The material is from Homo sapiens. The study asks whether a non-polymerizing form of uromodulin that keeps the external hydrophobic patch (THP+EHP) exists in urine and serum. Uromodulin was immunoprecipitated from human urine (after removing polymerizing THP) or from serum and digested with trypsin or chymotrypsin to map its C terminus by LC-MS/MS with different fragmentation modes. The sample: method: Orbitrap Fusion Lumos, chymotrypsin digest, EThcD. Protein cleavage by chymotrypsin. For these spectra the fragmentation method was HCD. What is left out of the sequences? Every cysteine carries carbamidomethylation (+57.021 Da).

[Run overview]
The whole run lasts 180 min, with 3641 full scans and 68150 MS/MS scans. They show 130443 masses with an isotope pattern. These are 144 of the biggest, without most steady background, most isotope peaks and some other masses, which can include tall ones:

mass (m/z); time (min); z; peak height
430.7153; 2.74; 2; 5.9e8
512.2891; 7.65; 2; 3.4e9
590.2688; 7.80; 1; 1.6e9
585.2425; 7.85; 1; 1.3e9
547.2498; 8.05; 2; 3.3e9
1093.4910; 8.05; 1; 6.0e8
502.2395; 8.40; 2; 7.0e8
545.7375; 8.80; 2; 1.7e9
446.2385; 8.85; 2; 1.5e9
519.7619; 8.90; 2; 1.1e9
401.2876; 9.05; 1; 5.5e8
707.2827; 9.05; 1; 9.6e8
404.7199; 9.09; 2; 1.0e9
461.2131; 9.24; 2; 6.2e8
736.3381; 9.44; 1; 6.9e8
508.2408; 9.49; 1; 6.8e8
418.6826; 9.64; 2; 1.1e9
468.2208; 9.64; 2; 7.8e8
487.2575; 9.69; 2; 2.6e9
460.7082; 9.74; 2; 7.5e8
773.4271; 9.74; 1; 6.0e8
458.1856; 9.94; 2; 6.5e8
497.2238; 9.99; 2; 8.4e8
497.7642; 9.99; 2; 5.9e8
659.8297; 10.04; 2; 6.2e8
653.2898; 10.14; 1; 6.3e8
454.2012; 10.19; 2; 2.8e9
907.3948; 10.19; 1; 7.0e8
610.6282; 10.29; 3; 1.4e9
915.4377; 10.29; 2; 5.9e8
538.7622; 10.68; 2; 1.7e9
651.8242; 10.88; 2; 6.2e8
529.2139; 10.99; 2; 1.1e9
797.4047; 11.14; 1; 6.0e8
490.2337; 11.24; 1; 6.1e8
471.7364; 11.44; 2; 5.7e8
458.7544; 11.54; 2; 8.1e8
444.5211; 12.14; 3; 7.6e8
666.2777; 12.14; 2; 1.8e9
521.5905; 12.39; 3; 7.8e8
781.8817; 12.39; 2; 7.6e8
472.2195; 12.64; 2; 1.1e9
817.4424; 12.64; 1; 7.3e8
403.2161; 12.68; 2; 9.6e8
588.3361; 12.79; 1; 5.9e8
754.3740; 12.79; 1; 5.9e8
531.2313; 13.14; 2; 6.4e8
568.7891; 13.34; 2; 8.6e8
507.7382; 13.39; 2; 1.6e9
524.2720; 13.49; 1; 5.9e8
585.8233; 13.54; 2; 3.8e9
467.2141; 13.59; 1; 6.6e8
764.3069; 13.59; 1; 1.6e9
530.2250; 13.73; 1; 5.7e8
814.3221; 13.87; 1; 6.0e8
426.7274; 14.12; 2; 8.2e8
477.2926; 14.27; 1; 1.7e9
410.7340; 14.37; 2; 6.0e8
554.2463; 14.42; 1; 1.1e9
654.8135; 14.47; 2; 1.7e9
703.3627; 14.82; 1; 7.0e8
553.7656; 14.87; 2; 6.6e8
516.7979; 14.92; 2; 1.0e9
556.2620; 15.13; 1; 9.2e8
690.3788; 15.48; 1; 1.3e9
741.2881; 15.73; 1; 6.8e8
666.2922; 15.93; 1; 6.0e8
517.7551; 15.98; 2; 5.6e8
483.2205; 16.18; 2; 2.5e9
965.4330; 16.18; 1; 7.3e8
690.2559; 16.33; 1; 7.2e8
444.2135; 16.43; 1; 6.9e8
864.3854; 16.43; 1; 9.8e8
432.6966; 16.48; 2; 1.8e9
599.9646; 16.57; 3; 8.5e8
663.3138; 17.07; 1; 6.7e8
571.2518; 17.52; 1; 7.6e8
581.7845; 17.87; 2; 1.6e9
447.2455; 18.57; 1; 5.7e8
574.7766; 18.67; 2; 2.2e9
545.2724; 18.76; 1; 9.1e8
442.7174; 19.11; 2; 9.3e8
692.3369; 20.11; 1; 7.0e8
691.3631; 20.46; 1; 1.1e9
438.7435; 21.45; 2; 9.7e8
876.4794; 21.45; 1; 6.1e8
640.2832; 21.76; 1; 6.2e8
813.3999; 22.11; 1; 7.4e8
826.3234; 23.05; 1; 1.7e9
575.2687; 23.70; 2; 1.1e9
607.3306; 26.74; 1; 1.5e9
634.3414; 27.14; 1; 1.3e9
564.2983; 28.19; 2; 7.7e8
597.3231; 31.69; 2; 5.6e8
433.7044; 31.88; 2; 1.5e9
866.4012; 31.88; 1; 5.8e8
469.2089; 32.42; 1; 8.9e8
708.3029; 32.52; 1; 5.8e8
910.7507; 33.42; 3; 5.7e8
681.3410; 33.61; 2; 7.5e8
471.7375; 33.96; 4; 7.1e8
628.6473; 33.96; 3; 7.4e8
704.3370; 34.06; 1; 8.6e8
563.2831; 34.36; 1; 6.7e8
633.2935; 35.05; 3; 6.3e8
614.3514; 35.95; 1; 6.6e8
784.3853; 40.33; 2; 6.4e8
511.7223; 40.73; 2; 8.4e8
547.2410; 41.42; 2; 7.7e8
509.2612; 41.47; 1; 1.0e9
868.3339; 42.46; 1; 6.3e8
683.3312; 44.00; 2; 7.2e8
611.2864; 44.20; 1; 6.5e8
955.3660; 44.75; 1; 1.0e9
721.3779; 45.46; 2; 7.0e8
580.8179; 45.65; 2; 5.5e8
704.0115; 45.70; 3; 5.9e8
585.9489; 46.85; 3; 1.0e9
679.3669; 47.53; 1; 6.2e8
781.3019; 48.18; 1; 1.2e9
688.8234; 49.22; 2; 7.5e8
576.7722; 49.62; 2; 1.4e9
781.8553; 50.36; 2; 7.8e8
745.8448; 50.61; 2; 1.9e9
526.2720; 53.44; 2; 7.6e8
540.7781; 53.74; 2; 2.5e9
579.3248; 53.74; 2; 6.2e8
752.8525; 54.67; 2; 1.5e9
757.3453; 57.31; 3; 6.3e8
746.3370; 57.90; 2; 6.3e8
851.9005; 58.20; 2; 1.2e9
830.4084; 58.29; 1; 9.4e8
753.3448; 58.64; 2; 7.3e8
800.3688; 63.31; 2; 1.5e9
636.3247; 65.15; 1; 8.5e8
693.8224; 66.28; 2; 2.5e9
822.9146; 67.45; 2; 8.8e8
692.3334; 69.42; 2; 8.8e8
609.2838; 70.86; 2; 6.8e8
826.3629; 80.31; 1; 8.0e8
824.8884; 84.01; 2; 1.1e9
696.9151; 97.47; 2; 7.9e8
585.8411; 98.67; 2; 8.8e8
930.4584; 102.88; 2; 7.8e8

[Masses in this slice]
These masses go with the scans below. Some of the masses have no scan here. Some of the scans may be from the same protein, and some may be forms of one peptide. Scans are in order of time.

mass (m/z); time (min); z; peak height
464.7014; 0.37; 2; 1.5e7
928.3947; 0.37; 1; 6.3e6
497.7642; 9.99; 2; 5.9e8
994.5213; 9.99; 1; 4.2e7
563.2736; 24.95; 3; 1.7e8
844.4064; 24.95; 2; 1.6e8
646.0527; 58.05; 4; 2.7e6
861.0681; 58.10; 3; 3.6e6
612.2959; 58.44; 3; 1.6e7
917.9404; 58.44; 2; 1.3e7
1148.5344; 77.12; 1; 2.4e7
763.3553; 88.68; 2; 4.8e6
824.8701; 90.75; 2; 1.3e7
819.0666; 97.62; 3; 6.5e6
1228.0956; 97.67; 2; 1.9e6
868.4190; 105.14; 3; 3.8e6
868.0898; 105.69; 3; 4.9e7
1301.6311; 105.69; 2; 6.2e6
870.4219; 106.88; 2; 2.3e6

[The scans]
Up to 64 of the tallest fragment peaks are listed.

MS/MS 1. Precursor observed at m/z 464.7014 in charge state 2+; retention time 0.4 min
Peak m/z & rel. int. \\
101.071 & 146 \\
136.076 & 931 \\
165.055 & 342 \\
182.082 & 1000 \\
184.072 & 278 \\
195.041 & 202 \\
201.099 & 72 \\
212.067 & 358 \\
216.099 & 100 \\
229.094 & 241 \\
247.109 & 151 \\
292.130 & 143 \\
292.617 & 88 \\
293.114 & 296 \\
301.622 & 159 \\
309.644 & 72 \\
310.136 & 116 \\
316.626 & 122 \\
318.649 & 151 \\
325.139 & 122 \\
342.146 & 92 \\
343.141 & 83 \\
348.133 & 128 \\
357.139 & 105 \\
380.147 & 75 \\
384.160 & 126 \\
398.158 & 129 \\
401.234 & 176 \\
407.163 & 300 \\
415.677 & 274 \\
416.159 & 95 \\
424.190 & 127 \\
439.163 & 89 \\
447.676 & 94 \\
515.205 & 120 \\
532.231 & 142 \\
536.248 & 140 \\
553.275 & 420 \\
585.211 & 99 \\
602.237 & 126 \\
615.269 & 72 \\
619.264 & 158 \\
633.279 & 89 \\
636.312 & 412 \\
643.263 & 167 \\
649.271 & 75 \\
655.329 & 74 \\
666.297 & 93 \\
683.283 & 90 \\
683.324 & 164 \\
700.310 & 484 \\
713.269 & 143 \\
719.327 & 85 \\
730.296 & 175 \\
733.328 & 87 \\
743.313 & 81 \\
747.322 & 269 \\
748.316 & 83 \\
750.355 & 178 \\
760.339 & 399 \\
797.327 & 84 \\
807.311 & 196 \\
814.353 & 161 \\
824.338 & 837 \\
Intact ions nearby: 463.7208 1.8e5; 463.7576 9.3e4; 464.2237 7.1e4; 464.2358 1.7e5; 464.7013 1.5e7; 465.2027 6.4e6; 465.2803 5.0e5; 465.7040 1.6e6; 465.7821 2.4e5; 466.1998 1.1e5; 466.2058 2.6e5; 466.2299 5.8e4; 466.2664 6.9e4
Hits:
1) NNM(+15.99)RSQY 99%
Marked peaks: 182.082 is y1; 553.275 is y4; 700.310 is y5; 814.353 is y6; 229.094 is b2; 532.231 is b4; 619.264 is b5; 747.322 is b6; 292.130 is y2-H2O; 293.114 is y2-NH3; 380.147 is y3-NH3; 536.248 is y4-NH3; 636.312 is y5-CH4SO; 683.283 is y5-NH3; 342.146 is y5-NH3(2+); 750.355 is y6-CH4SO; 797.327 is y6-NH3; 212.067 is b2-NH3; 515.205 is b4-NH3; 602.237 is b5-NH3; 301.622 is b5-NH3(2+); 683.324 is b6-CH4SO; 730.296 is b6-NH3; 201.099 is a2; 348.133 is a3; 719.327 is a6; 216.099 is internal-SQ; 101.071 is Imm-Q; 136.076 is Imm-Y

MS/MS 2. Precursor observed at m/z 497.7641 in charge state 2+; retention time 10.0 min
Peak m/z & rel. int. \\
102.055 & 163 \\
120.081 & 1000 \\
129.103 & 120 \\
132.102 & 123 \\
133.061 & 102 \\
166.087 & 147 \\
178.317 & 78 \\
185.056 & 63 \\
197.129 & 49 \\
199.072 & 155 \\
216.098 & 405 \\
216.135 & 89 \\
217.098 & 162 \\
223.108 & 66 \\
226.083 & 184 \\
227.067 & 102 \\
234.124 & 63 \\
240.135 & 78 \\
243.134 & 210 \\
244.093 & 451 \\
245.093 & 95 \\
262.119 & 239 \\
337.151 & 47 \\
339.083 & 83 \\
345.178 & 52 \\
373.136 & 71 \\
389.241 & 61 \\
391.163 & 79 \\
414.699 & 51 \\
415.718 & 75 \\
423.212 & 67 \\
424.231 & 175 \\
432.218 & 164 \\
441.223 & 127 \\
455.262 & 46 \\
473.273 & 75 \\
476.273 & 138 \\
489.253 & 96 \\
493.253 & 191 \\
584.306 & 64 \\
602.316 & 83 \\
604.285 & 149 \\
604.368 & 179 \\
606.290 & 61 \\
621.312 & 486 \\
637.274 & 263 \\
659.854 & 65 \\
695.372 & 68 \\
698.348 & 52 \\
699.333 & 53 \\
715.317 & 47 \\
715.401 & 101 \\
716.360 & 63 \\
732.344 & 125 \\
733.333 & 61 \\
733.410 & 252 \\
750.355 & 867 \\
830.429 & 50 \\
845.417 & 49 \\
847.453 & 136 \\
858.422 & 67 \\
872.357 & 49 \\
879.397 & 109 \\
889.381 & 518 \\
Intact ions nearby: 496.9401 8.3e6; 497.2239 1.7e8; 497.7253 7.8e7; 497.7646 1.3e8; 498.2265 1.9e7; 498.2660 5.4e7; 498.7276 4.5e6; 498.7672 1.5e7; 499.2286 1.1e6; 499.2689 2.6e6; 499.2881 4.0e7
Hits:
1) FNEKSKEL 99%
Marked peaks: 132.102 is y1; 389.241 is y3; 476.273 is y4; 604.368 is y5; 733.410 is y6; 847.453 is y7; 424.231 is y7(2+); 262.119 is b2; 391.163 is b3; 606.290 is b5; 432.218 is b7(2+); 243.134 is y2-H2O; 715.401 is y6-H2O; 830.429 is y7-NH3; 415.718 is y7-NH3(2+); 245.093 is b2-NH3; 845.417 is b7-H2O; 423.212 is b7-H2O(2+); 234.124 is a2; 489.253 is prec-NH3(2+); 345.178 is internal-EKS; 473.273 is internal-EKSK; 102.055 is Imm-E; 120.081 is Imm-F
Likely interfering peptide: NEEQRNGF, 2+, precursor 497.22. Ions: 166.087 is y1; 223.108 is y2; 244.093 is b2; 337.151 is y3; 373.136 is b3; 493.253 is y4; 621.312 is y5; 750.355 is y6; 879.397 is y7

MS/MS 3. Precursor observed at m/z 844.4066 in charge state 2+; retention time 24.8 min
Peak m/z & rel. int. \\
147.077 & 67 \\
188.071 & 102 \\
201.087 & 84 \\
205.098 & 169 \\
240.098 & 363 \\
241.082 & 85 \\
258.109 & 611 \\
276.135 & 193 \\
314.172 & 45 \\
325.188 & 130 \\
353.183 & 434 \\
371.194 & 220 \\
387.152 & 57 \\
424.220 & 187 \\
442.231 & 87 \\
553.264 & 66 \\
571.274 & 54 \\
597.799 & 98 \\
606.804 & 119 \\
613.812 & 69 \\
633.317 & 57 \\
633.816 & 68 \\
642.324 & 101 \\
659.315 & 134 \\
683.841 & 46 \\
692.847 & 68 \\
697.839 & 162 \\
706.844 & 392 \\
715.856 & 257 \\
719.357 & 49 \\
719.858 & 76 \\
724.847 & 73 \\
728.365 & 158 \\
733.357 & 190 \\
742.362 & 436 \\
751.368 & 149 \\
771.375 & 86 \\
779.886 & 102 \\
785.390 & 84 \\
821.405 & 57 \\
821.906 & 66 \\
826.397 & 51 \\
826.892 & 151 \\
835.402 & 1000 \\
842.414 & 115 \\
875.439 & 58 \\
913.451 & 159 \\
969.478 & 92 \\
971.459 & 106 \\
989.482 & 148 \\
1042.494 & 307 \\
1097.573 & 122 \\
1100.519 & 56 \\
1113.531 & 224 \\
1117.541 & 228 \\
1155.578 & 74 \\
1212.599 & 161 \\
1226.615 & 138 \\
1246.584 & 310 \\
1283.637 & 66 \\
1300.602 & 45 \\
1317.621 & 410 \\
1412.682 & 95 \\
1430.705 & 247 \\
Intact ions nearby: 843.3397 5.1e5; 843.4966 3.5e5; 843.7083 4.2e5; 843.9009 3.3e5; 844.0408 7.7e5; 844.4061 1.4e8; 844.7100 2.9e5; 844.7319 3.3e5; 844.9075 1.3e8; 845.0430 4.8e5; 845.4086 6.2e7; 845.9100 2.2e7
Hits:
1) EQLAEQNRKDAEAW 99%
Marked peaks: 205.098 is y1; 276.135 is y2; 875.439 is y7; 989.482 is y8; 1117.541 is y9; 1246.584 is y10; 1317.621 is y11; 659.315 is y11(2+); 1430.705 is y12; 715.856 is y12(2+); 779.886 is y13(2+); 258.109 is b2; 371.194 is b3; 442.231 is b4; 571.274 is b5; 969.478 is b8; 1097.573 is b9; 1212.599 is b10; 606.804 is b10(2+); 1283.637 is b11; 642.324 is b11(2+); 1412.682 is b12; 706.844 is b12(2+); 742.362 is b13(2+); 1100.519 is y9-NH3; 1300.602 is y11-NH3; 771.375 is y13-NH3(2+); 240.098 is b2-H2O; 241.082 is b2-NH3; 353.183 is b3-H2O; 424.220 is b4-H2O; 553.264 is b5-H2O; 597.799 is b10-H2O(2+); 633.317 is b11-H2O(2+); 697.839 is b12-H2O(2+); 733.357 is b13-H2O(2+); 835.402 is prec-H2O(2+); 201.087 is internal-AE; 314.172 is internal-LAE; 387.152 is internal-DAEA; 633.816 is b11-H2O(2+) M+1

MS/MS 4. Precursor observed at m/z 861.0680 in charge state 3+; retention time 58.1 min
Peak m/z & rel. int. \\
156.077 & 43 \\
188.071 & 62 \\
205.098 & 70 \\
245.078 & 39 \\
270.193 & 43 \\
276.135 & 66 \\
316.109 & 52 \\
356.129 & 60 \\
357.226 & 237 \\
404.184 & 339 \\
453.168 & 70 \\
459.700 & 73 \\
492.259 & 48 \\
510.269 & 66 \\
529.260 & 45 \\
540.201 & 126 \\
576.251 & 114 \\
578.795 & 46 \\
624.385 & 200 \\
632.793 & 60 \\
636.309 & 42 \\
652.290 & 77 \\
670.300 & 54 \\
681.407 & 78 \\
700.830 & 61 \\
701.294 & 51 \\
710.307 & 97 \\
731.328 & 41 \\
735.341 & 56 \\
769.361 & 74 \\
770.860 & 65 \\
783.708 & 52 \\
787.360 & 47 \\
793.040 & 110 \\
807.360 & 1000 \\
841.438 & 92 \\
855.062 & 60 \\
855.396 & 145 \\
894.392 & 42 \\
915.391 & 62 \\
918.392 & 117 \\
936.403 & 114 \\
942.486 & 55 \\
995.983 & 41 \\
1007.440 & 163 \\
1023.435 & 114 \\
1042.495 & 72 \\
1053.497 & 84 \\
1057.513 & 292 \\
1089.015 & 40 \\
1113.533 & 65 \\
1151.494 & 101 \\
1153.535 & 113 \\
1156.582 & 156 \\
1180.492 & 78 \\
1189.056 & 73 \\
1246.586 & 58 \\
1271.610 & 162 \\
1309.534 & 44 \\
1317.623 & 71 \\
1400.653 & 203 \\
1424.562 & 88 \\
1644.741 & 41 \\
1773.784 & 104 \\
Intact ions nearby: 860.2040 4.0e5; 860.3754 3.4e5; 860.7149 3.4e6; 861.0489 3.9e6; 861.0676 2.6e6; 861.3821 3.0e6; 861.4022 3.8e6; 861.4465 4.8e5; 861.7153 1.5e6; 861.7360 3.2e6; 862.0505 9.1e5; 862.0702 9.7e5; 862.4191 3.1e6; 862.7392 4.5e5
Compared with scan 3, the neutral mass is about 893.38 Da heavier. Recurring here: that scan's y1, y2, y10 and y11. Moved by the same mass, divided by the ion's charge: scan 3's b2 to 1151.494 (b9 here), b10(2+) to 1053.497 (b17(2+) here), b11(2+) to 1089.015 (b18(2+) here), b12(2+) to 1153.535 (b19(2+) here), b13(2+) to 1189.056 (b20(2+) here).
Hits:
1) NNMRSQYEQLAEQNRKDAEAW 99%
Marked peaks: 205.098 is y1; 276.135 is y2; 1246.586 is y10; 1317.623 is y11; 731.328 is b6; 894.392 is b7; 1023.435 is b8; 1151.494 is b9; 576.251 is b9(2+); 632.793 is b10(2+); 995.983 is b16(2+); 1053.497 is b17(2+); 1089.015 is b18(2+); 1153.535 is b19(2+); 1189.056 is b20(2+); 855.062 is prec-H2O(3+); 855.396 is prec-NH3(3+)

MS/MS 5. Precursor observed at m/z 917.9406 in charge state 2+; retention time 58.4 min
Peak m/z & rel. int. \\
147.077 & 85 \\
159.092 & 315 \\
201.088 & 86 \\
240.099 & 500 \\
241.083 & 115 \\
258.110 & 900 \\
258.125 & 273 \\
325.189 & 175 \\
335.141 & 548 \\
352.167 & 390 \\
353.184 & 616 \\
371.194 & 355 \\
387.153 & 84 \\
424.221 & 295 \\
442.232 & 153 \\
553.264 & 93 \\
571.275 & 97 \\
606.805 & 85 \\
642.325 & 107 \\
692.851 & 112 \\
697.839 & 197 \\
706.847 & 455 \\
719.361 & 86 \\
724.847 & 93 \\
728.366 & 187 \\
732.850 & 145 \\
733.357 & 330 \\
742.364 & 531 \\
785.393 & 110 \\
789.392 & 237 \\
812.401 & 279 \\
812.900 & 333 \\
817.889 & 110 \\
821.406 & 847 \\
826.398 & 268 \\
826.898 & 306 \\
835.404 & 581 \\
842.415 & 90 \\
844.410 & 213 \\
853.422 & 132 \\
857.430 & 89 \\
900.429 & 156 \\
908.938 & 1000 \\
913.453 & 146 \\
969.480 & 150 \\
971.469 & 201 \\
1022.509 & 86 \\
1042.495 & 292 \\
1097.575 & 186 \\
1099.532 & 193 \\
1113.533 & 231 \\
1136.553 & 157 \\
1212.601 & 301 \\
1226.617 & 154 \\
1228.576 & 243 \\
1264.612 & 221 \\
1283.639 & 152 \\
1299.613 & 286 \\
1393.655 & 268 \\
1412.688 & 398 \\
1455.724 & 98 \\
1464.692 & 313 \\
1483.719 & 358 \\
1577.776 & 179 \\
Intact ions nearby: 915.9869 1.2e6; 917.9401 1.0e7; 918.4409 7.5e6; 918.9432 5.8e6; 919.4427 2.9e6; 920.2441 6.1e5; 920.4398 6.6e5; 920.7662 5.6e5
Compared with scan 3, the neutral mass is about 147.07 Da heavier. Shared peaks include scan 3's b9, b10, b10(2+), b11, b11(2+), b12, b12(2+) and b13(2+). Shifted by that mass: that scan's y1 to 352.167 (y2 here), y7 to 1022.509 (y8 here), y8 to 1136.553 (y9 here), y9 to 1264.612 (y10 here), y10 to 1393.655 (y11 here).
Hits:
1) EQLAEQNRKDAEAWF 99%
Marked peaks: 352.167 is y2; 1022.509 is y8; 1136.553 is y9; 1264.612 is y10; 1393.655 is y11; 1464.692 is y12; 732.850 is y12(2+); 1577.776 is y13; 789.392 is y13(2+); 853.422 is y14(2+); 258.110 is b2; 371.194 is b3; 442.232 is b4; 571.275 is b5; 969.480 is b8; 1097.575 is b9; 1212.601 is b10; 606.805 is b10(2+); 1283.639 is b11; 642.325 is b11(2+); 1412.688 is b12; 706.847 is b12(2+); 1483.719 is b13; 742.364 is b13(2+); 835.404 is b14(2+); 844.410 is y14-H2O(2+); 240.099 is b2-H2O; 241.083 is b2-NH3; 353.184 is b3-H2O; 424.221 is b4-H2O; 553.264 is b5-H2O; 697.839 is b12-H2O(2+); 733.357 is b13-H2O(2+); 826.398 is b14-H2O(2+); 826.898 is b14-NH3(2+); 1455.724 is a13; 908.938 is prec-H2O(2+); 201.088 is internal-AE; 258.125 is internal-AW; 387.153 is internal-DAEA; 159.092 is Imm-W

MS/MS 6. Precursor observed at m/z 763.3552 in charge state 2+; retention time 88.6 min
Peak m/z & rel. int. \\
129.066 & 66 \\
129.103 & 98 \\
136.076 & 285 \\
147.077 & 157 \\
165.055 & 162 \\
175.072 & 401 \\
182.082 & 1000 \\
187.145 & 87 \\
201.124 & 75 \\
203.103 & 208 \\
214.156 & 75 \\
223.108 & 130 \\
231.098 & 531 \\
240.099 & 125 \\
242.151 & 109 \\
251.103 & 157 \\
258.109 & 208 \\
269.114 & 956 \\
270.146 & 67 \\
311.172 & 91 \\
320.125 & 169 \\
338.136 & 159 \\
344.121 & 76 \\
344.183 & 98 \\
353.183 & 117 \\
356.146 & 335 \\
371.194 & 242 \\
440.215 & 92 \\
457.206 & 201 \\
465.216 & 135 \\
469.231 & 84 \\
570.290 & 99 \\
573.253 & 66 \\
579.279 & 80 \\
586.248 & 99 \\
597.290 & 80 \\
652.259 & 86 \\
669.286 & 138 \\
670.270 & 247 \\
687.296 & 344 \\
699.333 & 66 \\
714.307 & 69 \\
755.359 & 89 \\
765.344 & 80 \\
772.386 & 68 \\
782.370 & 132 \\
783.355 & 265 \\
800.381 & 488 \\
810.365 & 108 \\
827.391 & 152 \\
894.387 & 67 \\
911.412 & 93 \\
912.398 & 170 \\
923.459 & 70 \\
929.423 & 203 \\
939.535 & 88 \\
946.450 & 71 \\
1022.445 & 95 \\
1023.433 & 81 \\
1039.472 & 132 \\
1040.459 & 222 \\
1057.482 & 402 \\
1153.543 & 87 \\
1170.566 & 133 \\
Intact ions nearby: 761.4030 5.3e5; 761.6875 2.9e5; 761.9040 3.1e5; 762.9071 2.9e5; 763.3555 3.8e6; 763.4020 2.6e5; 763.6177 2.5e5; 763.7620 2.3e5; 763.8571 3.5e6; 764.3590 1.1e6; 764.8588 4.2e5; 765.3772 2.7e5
Hits:
1) TEIDNNIEQISSY 99%
Marked peaks: 182.082 is y1; 269.114 is y2; 356.146 is y3; 469.231 is y4; 597.290 is y5; 231.098 is b2; 344.183 is b3; 573.253 is b5; 687.296 is b6; 800.381 is b7; 929.423 is b8; 1057.482 is b9; 1170.566 is b10; 251.103 is y2-H2O; 338.136 is y3-H2O; 579.279 is y5-H2O; 669.286 is b6-H2O; 670.270 is b6-NH3; 782.370 is b7-H2O; 783.355 is b7-NH3; 911.412 is b8-H2O; 912.398 is b8-NH3; 1039.472 is b9-H2O; 1040.459 is b9-NH3; 1153.543 is b10-NH3; 203.103 is a2; 772.386 is a7; 147.077 is internal-SS-CO; 175.072 is internal-SS; 201.124 is internal-IS; 214.156 is internal-QI-CO; 240.099 is internal-EQ-H2O; 242.151 is internal-QI; 258.109 is internal-EQ; 344.121 is internal-DNN; 353.183 is internal-IEQ-H2O; 371.194 is internal-IEQ; 457.206 is internal-IDNN; 136.076 is Imm-Y

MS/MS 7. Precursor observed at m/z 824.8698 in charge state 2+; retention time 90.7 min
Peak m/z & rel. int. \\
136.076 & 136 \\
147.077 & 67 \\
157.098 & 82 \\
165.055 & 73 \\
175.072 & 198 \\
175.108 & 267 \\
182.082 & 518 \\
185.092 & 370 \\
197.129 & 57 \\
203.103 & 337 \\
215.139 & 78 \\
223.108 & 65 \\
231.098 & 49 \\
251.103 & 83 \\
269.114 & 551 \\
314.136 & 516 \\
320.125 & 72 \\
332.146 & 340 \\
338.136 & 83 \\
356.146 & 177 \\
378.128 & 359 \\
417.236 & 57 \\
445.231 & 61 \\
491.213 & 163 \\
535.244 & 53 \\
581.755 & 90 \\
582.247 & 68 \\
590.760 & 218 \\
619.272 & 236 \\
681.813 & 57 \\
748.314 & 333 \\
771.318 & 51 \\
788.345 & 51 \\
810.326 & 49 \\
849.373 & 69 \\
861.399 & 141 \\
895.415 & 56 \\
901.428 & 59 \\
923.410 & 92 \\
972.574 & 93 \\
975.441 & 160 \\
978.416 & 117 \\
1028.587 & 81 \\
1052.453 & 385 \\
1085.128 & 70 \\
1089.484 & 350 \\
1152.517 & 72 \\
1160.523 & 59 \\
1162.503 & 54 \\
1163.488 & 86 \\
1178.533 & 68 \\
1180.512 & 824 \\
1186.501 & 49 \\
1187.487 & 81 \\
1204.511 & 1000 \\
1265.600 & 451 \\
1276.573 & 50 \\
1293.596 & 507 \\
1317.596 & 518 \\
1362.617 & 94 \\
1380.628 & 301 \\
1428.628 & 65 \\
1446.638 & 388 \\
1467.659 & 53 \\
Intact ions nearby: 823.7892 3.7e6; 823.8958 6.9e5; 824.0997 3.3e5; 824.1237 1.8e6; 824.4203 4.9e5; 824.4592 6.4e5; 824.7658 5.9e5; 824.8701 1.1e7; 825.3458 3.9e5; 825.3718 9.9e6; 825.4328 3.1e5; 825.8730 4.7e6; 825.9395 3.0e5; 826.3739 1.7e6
Relative to scan 6, the neutral mass is about 123.03 Da heavier. Shared peaks include that scan's y1, y2 and y3. Moved by the same mass: that scan's b8 to 1052.453 (b9 here), b9 to 1180.512 (b10 here), b10 to 1293.596 (b11 here).
Hits:
1) TTEIDNNIEQISSY with a sodium ion in place of a proton (+21.982 Da); the site is not settled 90%
Marked peaks: 182.082 is y1; 269.114 is y2; 356.146 is y3; 748.314 is y6; 861.399 is y7; 975.441 is y8; 1089.484 is y9; 1204.511 is y10; 1317.596 is y11; 1446.638 is y12; 203.103 is b2; 332.146 is b3; 445.231 is b4; 788.345 is b7; 901.428 is b8; 1052.453 is b9; 1180.512 is b10; 1293.596 is b11; 1380.628 is b12; 1467.659 is b13; 251.103 is y2-H2O; 338.136 is y3-H2O; 1186.501 is y10-H2O; 1187.487 is y10-NH3; 1428.628 is y12-H2O; 185.092 is b2-H2O; 314.136 is b3-H2O; 771.318 is b7-NH3; 1162.503 is b10-H2O; 1163.488 is b10-NH3; 1276.573 is b11-NH3; 1362.617 is b12-H2O; 175.108 is a2; 417.236 is a4; 1152.517 is a10; 1265.600 is a11; 147.077 is internal-SS-CO; 175.072 is internal-SS; 231.098 is internal-TE; 136.076 is Imm-Y

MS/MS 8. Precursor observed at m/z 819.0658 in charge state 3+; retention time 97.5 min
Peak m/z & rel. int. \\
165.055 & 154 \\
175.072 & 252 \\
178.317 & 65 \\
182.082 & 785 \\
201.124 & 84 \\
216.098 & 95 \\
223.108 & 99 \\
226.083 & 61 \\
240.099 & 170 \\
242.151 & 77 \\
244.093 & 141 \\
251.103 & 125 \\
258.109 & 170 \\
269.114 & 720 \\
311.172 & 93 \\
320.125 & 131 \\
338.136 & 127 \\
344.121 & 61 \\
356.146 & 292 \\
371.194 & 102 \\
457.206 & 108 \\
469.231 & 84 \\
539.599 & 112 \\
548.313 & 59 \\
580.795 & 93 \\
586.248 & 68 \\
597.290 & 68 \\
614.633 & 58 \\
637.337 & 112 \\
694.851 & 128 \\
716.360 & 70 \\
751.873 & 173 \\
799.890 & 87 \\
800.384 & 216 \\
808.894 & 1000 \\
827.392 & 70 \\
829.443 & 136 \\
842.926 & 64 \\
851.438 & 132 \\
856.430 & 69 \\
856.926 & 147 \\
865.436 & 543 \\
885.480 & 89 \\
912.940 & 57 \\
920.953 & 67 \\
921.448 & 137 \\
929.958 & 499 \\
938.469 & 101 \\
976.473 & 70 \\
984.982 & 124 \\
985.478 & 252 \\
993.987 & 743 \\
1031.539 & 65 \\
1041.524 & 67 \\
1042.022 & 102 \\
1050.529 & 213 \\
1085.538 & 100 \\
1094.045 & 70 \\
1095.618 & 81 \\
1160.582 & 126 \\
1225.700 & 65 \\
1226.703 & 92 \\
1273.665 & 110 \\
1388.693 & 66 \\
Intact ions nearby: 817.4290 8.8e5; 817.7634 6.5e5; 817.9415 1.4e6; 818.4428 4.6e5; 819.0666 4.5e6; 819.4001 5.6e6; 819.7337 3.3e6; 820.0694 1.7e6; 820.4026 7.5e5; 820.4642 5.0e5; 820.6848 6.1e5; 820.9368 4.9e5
Compared with scan 6, this peptide measures about 929.48 Da heavier. The peaks in common include scan 6's y1, y2, y3, y4 and y5. Shifted by that mass: scan 6's b2 to 1160.582 (b10 here), b3 to 1273.665 (b11 here).
Hits:
1) NEKSKELTTEIDNNIEQISSY 99%
Marked peaks: 182.082 is y1; 269.114 is y2; 356.146 is y3; 469.231 is y4; 597.290 is y5; 244.093 is b2; 716.360 is b6; 829.443 is b7; 1031.539 is b9; 1160.582 is b10; 580.795 is b10(2+); 1273.665 is b11; 637.337 is b11(2+); 1388.693 is b12; 694.851 is b12(2+); 751.873 is b13(2+); 808.894 is b14(2+); 865.436 is b15(2+); 929.958 is b16(2+); 993.987 is b17(2+); 1050.529 is b18(2+); 1094.045 is b19(2+); 251.103 is y2-H2O; 338.136 is y3-H2O; 226.083 is b2-H2O; 799.890 is b14-H2O(2+); 800.384 is b14-NH3(2+); 856.430 is b15-H2O(2+); 856.926 is b15-NH3(2+); 920.953 is b16-H2O(2+); 921.448 is b16-NH3(2+); 984.982 is b17-H2O(2+); 985.478 is b17-NH3(2+); 1041.524 is b18-H2O(2+); 1042.022 is b18-NH3(2+); 1085.538 is b19-NH3(2+); 216.098 is a2; 175.072 is internal-SS; 201.124 is internal-IS; 240.099 is internal-EQ-H2O; 242.151 is internal-QI; 258.109 is internal-EQ; 344.121 is internal-DNN; 371.194 is internal-IEQ; 457.206 is internal-IDNN

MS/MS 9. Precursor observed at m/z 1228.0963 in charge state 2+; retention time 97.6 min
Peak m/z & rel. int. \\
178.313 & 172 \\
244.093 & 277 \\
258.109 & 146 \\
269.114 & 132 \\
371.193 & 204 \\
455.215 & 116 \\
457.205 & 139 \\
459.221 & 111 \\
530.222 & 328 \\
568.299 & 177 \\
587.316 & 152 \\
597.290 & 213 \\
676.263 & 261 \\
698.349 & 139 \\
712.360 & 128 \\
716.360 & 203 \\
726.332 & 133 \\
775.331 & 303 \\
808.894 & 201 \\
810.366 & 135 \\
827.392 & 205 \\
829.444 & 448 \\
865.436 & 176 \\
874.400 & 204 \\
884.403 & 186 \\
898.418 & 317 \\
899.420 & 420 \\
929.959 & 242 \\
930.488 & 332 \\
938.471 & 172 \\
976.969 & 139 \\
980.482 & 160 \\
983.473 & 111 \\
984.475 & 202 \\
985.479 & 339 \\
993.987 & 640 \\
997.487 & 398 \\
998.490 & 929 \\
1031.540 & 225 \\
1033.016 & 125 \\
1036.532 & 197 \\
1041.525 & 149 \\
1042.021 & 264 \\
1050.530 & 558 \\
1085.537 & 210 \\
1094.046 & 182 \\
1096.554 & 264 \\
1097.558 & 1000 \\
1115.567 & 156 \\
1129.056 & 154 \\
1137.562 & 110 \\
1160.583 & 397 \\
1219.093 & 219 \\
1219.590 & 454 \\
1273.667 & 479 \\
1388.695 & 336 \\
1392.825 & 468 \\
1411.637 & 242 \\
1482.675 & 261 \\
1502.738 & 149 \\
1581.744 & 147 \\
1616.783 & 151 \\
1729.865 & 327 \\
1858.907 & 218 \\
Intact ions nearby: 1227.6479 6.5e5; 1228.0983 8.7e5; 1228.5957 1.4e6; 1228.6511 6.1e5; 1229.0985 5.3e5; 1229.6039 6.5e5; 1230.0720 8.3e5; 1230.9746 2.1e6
The same neutral mass as scan 8, in a different charge state and at about the same time. Shared peaks include that scan's b14(2+), b15(2+), b16(2+), b17(2+), b18(2+), b19(2+), y2 and y5.
Hits:
1) NEKSKELTTEIDNNIEQISSY 99%
Marked peaks: 269.114 is y2; 597.290 is y5; 726.332 is y6; 244.093 is b2; 459.221 is b4; 587.316 is b5; 716.360 is b6; 829.444 is b7; 930.488 is b8; 1031.540 is b9; 1160.583 is b10; 1273.667 is b11; 1388.695 is b12; 1502.738 is b13; 1616.783 is b14; 808.894 is b14(2+); 1729.865 is b15; 865.436 is b15(2+); 1858.907 is b16; 929.959 is b16(2+); 993.987 is b17(2+); 1050.530 is b18(2+); 1094.046 is b19(2+); 1137.562 is b20(2+); 1097.558 is y19-H2O(2+); 698.349 is b6-H2O; 985.479 is b17-NH3(2+); 1041.525 is b18-H2O(2+); 1042.021 is b18-NH3(2+); 1085.537 is b19-NH3(2+); 1129.056 is b20-NH3(2+); 1219.093 is prec-H2O(2+); 1219.590 is prec-NH3(2+); 258.109 is internal-EQ; 371.193 is internal-IEQ; 457.205 is internal-IDNN

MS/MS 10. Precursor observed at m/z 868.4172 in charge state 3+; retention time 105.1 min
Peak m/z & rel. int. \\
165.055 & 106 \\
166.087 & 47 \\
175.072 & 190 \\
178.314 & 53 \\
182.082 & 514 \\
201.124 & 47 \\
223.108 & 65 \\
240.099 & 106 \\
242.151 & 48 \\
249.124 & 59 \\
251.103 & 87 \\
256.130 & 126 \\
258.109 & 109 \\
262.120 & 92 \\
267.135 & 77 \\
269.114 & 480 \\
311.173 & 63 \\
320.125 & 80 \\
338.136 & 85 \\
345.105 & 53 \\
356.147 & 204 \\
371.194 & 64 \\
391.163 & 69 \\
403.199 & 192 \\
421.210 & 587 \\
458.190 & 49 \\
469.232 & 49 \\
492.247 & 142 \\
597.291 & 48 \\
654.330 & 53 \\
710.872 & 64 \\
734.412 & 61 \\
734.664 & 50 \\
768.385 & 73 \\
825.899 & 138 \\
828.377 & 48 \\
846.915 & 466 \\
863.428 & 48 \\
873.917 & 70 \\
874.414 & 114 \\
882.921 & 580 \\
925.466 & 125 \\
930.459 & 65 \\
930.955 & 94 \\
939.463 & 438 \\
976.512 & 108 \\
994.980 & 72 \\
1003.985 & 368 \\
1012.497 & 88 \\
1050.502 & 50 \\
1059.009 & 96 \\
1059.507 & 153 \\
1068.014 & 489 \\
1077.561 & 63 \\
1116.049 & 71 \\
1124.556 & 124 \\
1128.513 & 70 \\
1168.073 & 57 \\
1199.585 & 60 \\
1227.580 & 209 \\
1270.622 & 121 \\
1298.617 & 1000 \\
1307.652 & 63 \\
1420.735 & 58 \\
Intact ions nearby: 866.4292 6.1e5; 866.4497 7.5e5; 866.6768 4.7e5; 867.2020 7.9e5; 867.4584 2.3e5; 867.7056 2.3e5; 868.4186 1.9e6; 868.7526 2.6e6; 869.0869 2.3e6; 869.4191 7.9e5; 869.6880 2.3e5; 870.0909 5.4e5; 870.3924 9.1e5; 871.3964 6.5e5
Against scan 9, the neutral mass is about 148.05 Da heavier. Recurring here: scan 9's y2 and y5. Moved by the same mass, divided by the ion's charge: scan 9's b14(2+) to 882.921 (b15(2+) here), b15(2+) to 939.463 (b16(2+) here), b16(2+) to 1003.985 (b17(2+) here), b17(2+) to 1068.014 (b18(2+) here), b18(2+) to 1124.556 (b19(2+) here).
Hits:
1) FNEKSKELTTEIDN(+0.98)NIEQISSY 95%
Marked peaks: 182.082 is y1; 269.114 is y2; 356.147 is y3; 469.232 is y4; 597.291 is y5; 262.120 is b2; 391.163 is b3; 863.428 is b7; 976.512 is b8; 1077.561 is b9; 1307.652 is b11; 654.330 is b11(2+); 1420.735 is b12; 710.872 is b12(2+); 768.385 is b13(2+); 825.899 is b14(2+); 882.921 is b15(2+); 939.463 is b16(2+); 1003.985 is b17(2+); 1068.014 is b18(2+); 1124.556 is b19(2+); 1168.073 is b20(2+); 251.103 is y2-H2O; 338.136 is y3-H2O; 873.917 is b15-H2O(2+); 874.414 is b15-NH3(2+); 930.459 is b16-H2O(2+); 930.955 is b16-NH3(2+); 994.980 is b17-H2O(2+); 1059.009 is b18-H2O(2+); 1059.507 is b18-NH3(2+); 1116.049 is b19-NH3(2+); 175.072 is internal-SS; 201.124 is internal-IS; 240.099 is internal-EQ-H2O; 242.151 is internal-QI; 258.109 is internal-EQ; 345.105 is internal-DN(+0.98)N; 371.194 is internal-IEQ; 458.190 is internal-IDN(+0.98)N

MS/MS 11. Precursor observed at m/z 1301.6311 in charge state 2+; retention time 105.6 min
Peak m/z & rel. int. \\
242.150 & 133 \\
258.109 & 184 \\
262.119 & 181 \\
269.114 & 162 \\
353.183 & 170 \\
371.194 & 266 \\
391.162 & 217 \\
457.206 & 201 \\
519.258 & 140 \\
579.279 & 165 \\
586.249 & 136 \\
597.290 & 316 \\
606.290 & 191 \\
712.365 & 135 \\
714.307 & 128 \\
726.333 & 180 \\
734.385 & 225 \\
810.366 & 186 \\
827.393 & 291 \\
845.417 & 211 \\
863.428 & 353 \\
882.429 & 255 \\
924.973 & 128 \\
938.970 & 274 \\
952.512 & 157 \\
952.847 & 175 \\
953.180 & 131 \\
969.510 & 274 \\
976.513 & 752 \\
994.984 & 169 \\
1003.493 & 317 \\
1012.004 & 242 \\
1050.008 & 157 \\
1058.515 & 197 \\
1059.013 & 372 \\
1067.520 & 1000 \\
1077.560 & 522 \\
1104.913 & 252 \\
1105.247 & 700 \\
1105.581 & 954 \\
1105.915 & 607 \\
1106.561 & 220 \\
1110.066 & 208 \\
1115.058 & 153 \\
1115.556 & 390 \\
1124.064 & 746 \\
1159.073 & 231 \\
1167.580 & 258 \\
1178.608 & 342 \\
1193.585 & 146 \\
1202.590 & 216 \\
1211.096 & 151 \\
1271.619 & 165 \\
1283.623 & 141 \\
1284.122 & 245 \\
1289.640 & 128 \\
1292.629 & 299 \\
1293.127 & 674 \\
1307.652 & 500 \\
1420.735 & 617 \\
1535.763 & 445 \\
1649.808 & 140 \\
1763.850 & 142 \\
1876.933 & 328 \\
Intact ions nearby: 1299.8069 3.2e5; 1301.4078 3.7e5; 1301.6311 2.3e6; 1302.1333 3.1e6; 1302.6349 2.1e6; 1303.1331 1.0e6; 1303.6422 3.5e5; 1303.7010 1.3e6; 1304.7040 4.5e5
Relative to scan 10, this peptide measures about 0.98 Da lighter. Recurring here: scan 10's b3, b7, b8, b9, b11, b12, y2 and y5. Shifted by that mass, divided by the ion's charge: scan 10's b15(2+) to 882.429, b16(2+) to 938.970, b17(2+) to 1003.493, b19(2+) to 1124.064, b20(2+) to 1167.580.
Hits:
1) FNEKSKELTTEIDNNIEQISSY 99%
Marked peaks: 269.114 is y2; 597.290 is y5; 726.333 is y6; 1106.561 is y19(2+); 262.119 is b2; 391.162 is b3; 519.258 is b4; 606.290 is b5; 734.385 is b6; 863.428 is b7; 976.513 is b8; 1077.560 is b9; 1178.608 is b10; 1307.652 is b11; 1420.735 is b12; 1535.763 is b13; 1649.808 is b14; 1763.850 is b15; 882.429 is b15(2+); 1876.933 is b16; 938.970 is b16(2+); 1003.493 is b17(2+); 1124.064 is b19(2+); 1167.580 is b20(2+); 1211.096 is b21(2+); 579.279 is y5-H2O; 845.417 is b7-H2O; 1289.640 is b11-H2O; 994.984 is b17-NH3(2+); 1058.515 is b18-H2O(2+); 1059.013 is b18-NH3(2+); 1115.058 is b19-H2O(2+); 1115.556 is b19-NH3(2+); 1159.073 is b20-NH3(2+); 1202.590 is b21-NH3(2+); 1292.629 is prec-H2O(2+); 1293.127 is prec-NH3(2+); 242.150 is internal-QI; 258.109 is internal-EQ; 353.183 is internal-IEQ-H2O; 371.194 is internal-IEQ; 457.206 is internal-IDNN

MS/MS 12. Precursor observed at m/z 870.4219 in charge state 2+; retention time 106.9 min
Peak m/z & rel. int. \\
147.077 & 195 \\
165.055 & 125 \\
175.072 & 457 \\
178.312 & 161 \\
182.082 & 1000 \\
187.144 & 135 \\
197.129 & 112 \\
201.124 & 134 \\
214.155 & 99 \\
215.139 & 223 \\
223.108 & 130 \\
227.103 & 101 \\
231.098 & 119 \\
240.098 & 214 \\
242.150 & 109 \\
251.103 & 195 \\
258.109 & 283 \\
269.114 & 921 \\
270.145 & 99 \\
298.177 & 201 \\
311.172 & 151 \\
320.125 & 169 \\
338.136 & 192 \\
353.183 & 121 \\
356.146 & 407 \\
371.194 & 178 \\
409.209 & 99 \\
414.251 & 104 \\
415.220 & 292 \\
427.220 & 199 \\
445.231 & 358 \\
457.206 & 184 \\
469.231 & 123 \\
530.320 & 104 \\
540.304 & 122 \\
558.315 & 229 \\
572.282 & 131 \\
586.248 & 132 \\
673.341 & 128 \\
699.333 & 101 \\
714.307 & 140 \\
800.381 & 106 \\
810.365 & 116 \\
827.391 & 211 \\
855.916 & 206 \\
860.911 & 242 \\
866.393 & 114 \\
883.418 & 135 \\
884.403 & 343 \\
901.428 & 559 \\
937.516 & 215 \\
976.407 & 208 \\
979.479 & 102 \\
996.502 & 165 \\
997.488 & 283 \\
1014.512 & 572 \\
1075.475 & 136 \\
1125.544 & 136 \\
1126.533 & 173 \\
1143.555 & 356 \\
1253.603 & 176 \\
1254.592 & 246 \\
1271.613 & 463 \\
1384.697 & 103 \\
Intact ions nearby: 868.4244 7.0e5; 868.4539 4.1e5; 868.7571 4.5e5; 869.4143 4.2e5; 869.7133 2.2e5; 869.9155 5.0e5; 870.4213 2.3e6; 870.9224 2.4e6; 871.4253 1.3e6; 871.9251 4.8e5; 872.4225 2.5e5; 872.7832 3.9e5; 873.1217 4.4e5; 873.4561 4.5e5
Relative to scan 6, this peptide measures about 214.13 Da heavier. The peaks in common include that scan's y1, y2, y3 and y4. Moved by the same mass: that scan's b2 to 445.231 (b4 here), b3 to 558.315 (b5 here), b6 to 901.428 (b8 here), b7 to 1014.512 (b9 here), b8 to 1143.555 (b10 here).
Hits:
1) LTTEIDNNIEQISSY 99%
Marked peaks: 182.082 is y1; 269.114 is y2; 356.146 is y3; 469.231 is y4; 215.139 is b2; 445.231 is b4; 558.315 is b5; 673.341 is b6; 901.428 is b8; 1014.512 is b9; 1143.555 is b10; 1271.613 is b11; 1384.697 is b12; 251.103 is y2-H2O; 338.136 is y3-H2O; 197.129 is b2-H2O; 298.177 is b3-H2O; 427.220 is b4-H2O; 540.304 is b5-H2O; 883.418 is b8-H2O; 884.403 is b8-NH3; 996.502 is b9-H2O; 997.488 is b9-NH3; 1125.544 is b10-H2O; 1126.533 is b10-NH3; 1253.603 is b11-H2O; 1254.592 is b11-NH3; 187.144 is a2; 530.320 is a5; 147.077 is internal-SS-CO; 175.072 is internal-SS; 201.124 is internal-IS; 214.155 is internal-QI-CO; 231.098 is internal-TE; 240.098 is internal-EQ-H2O; 242.150 is internal-QI; 258.109 is internal-EQ; 353.183 is internal-IEQ-H2O; 371.194 is internal-IEQ; 457.206 is internal-IDNN

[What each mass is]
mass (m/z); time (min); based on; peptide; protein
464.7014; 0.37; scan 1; NNM(+15.99)RSQY; KRT10 (or a close relative), a contaminant
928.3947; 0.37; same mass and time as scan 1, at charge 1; NNM(+15.99)RSQY; KRT10 (or a close relative), a contaminant
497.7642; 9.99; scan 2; FNEKSKEL; KRT10 (or a close relative), a contaminant
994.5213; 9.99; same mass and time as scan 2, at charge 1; FNEKSKEL; KRT10 (or a close relative), a contaminant
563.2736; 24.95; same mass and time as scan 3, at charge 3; EQLAEQNRKDAEAW; KRT10 (or a close relative), a contaminant
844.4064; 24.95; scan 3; EQLAEQNRKDAEAW; KRT10 (or a close relative), a contaminant
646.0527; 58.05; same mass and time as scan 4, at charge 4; NNMRSQYEQLAEQNRKDAEAW; KRT10 (or a close relative), a contaminant
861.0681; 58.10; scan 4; NNMRSQYEQLAEQNRKDAEAW; KRT10 (or a close relative), a contaminant
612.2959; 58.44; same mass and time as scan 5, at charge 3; EQLAEQNRKDAEAWF; KRT10 (or a close relative), a contaminant
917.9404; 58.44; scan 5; EQLAEQNRKDAEAWF; KRT10 (or a close relative), a contaminant
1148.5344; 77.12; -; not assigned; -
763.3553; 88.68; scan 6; TEIDNNIEQISSY; KRT10 (or a close relative), a contaminant
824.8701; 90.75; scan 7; TTEIDNNIEQISSY + a sodium ion in place of a proton (+21.982 Da) (site open); KRT10 (or a close relative), a contaminant
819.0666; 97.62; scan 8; NEKSKELTTEIDNNIEQISSY; KRT10 (or a close relative), a contaminant
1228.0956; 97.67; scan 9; NEKSKELTTEIDNNIEQISSY; KRT10 (or a close relative), a contaminant
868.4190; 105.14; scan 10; FNEKSKELTTEIDN(+0.98)NIEQISSY; KRT10 (or a close relative), a contaminant
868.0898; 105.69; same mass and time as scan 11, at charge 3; FNEKSKELTTEIDNNIEQISSY; KRT10 (or a close relative), a contaminant
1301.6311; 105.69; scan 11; FNEKSKELTTEIDNNIEQISSY; KRT10 (or a close relative), a contaminant
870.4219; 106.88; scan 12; LTTEIDNNIEQISSY; KRT10 (or a close relative), a contaminant

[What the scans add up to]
- Scans 1, 2, 3, 4, 5, 6, 7, 8, 9, 10, 11 and 12: 10 peptides of Keratin, type I cytoskeletal 10 (KRT10, P13645), a common contaminant. These scans cover residues 319-361 of its 584 residues.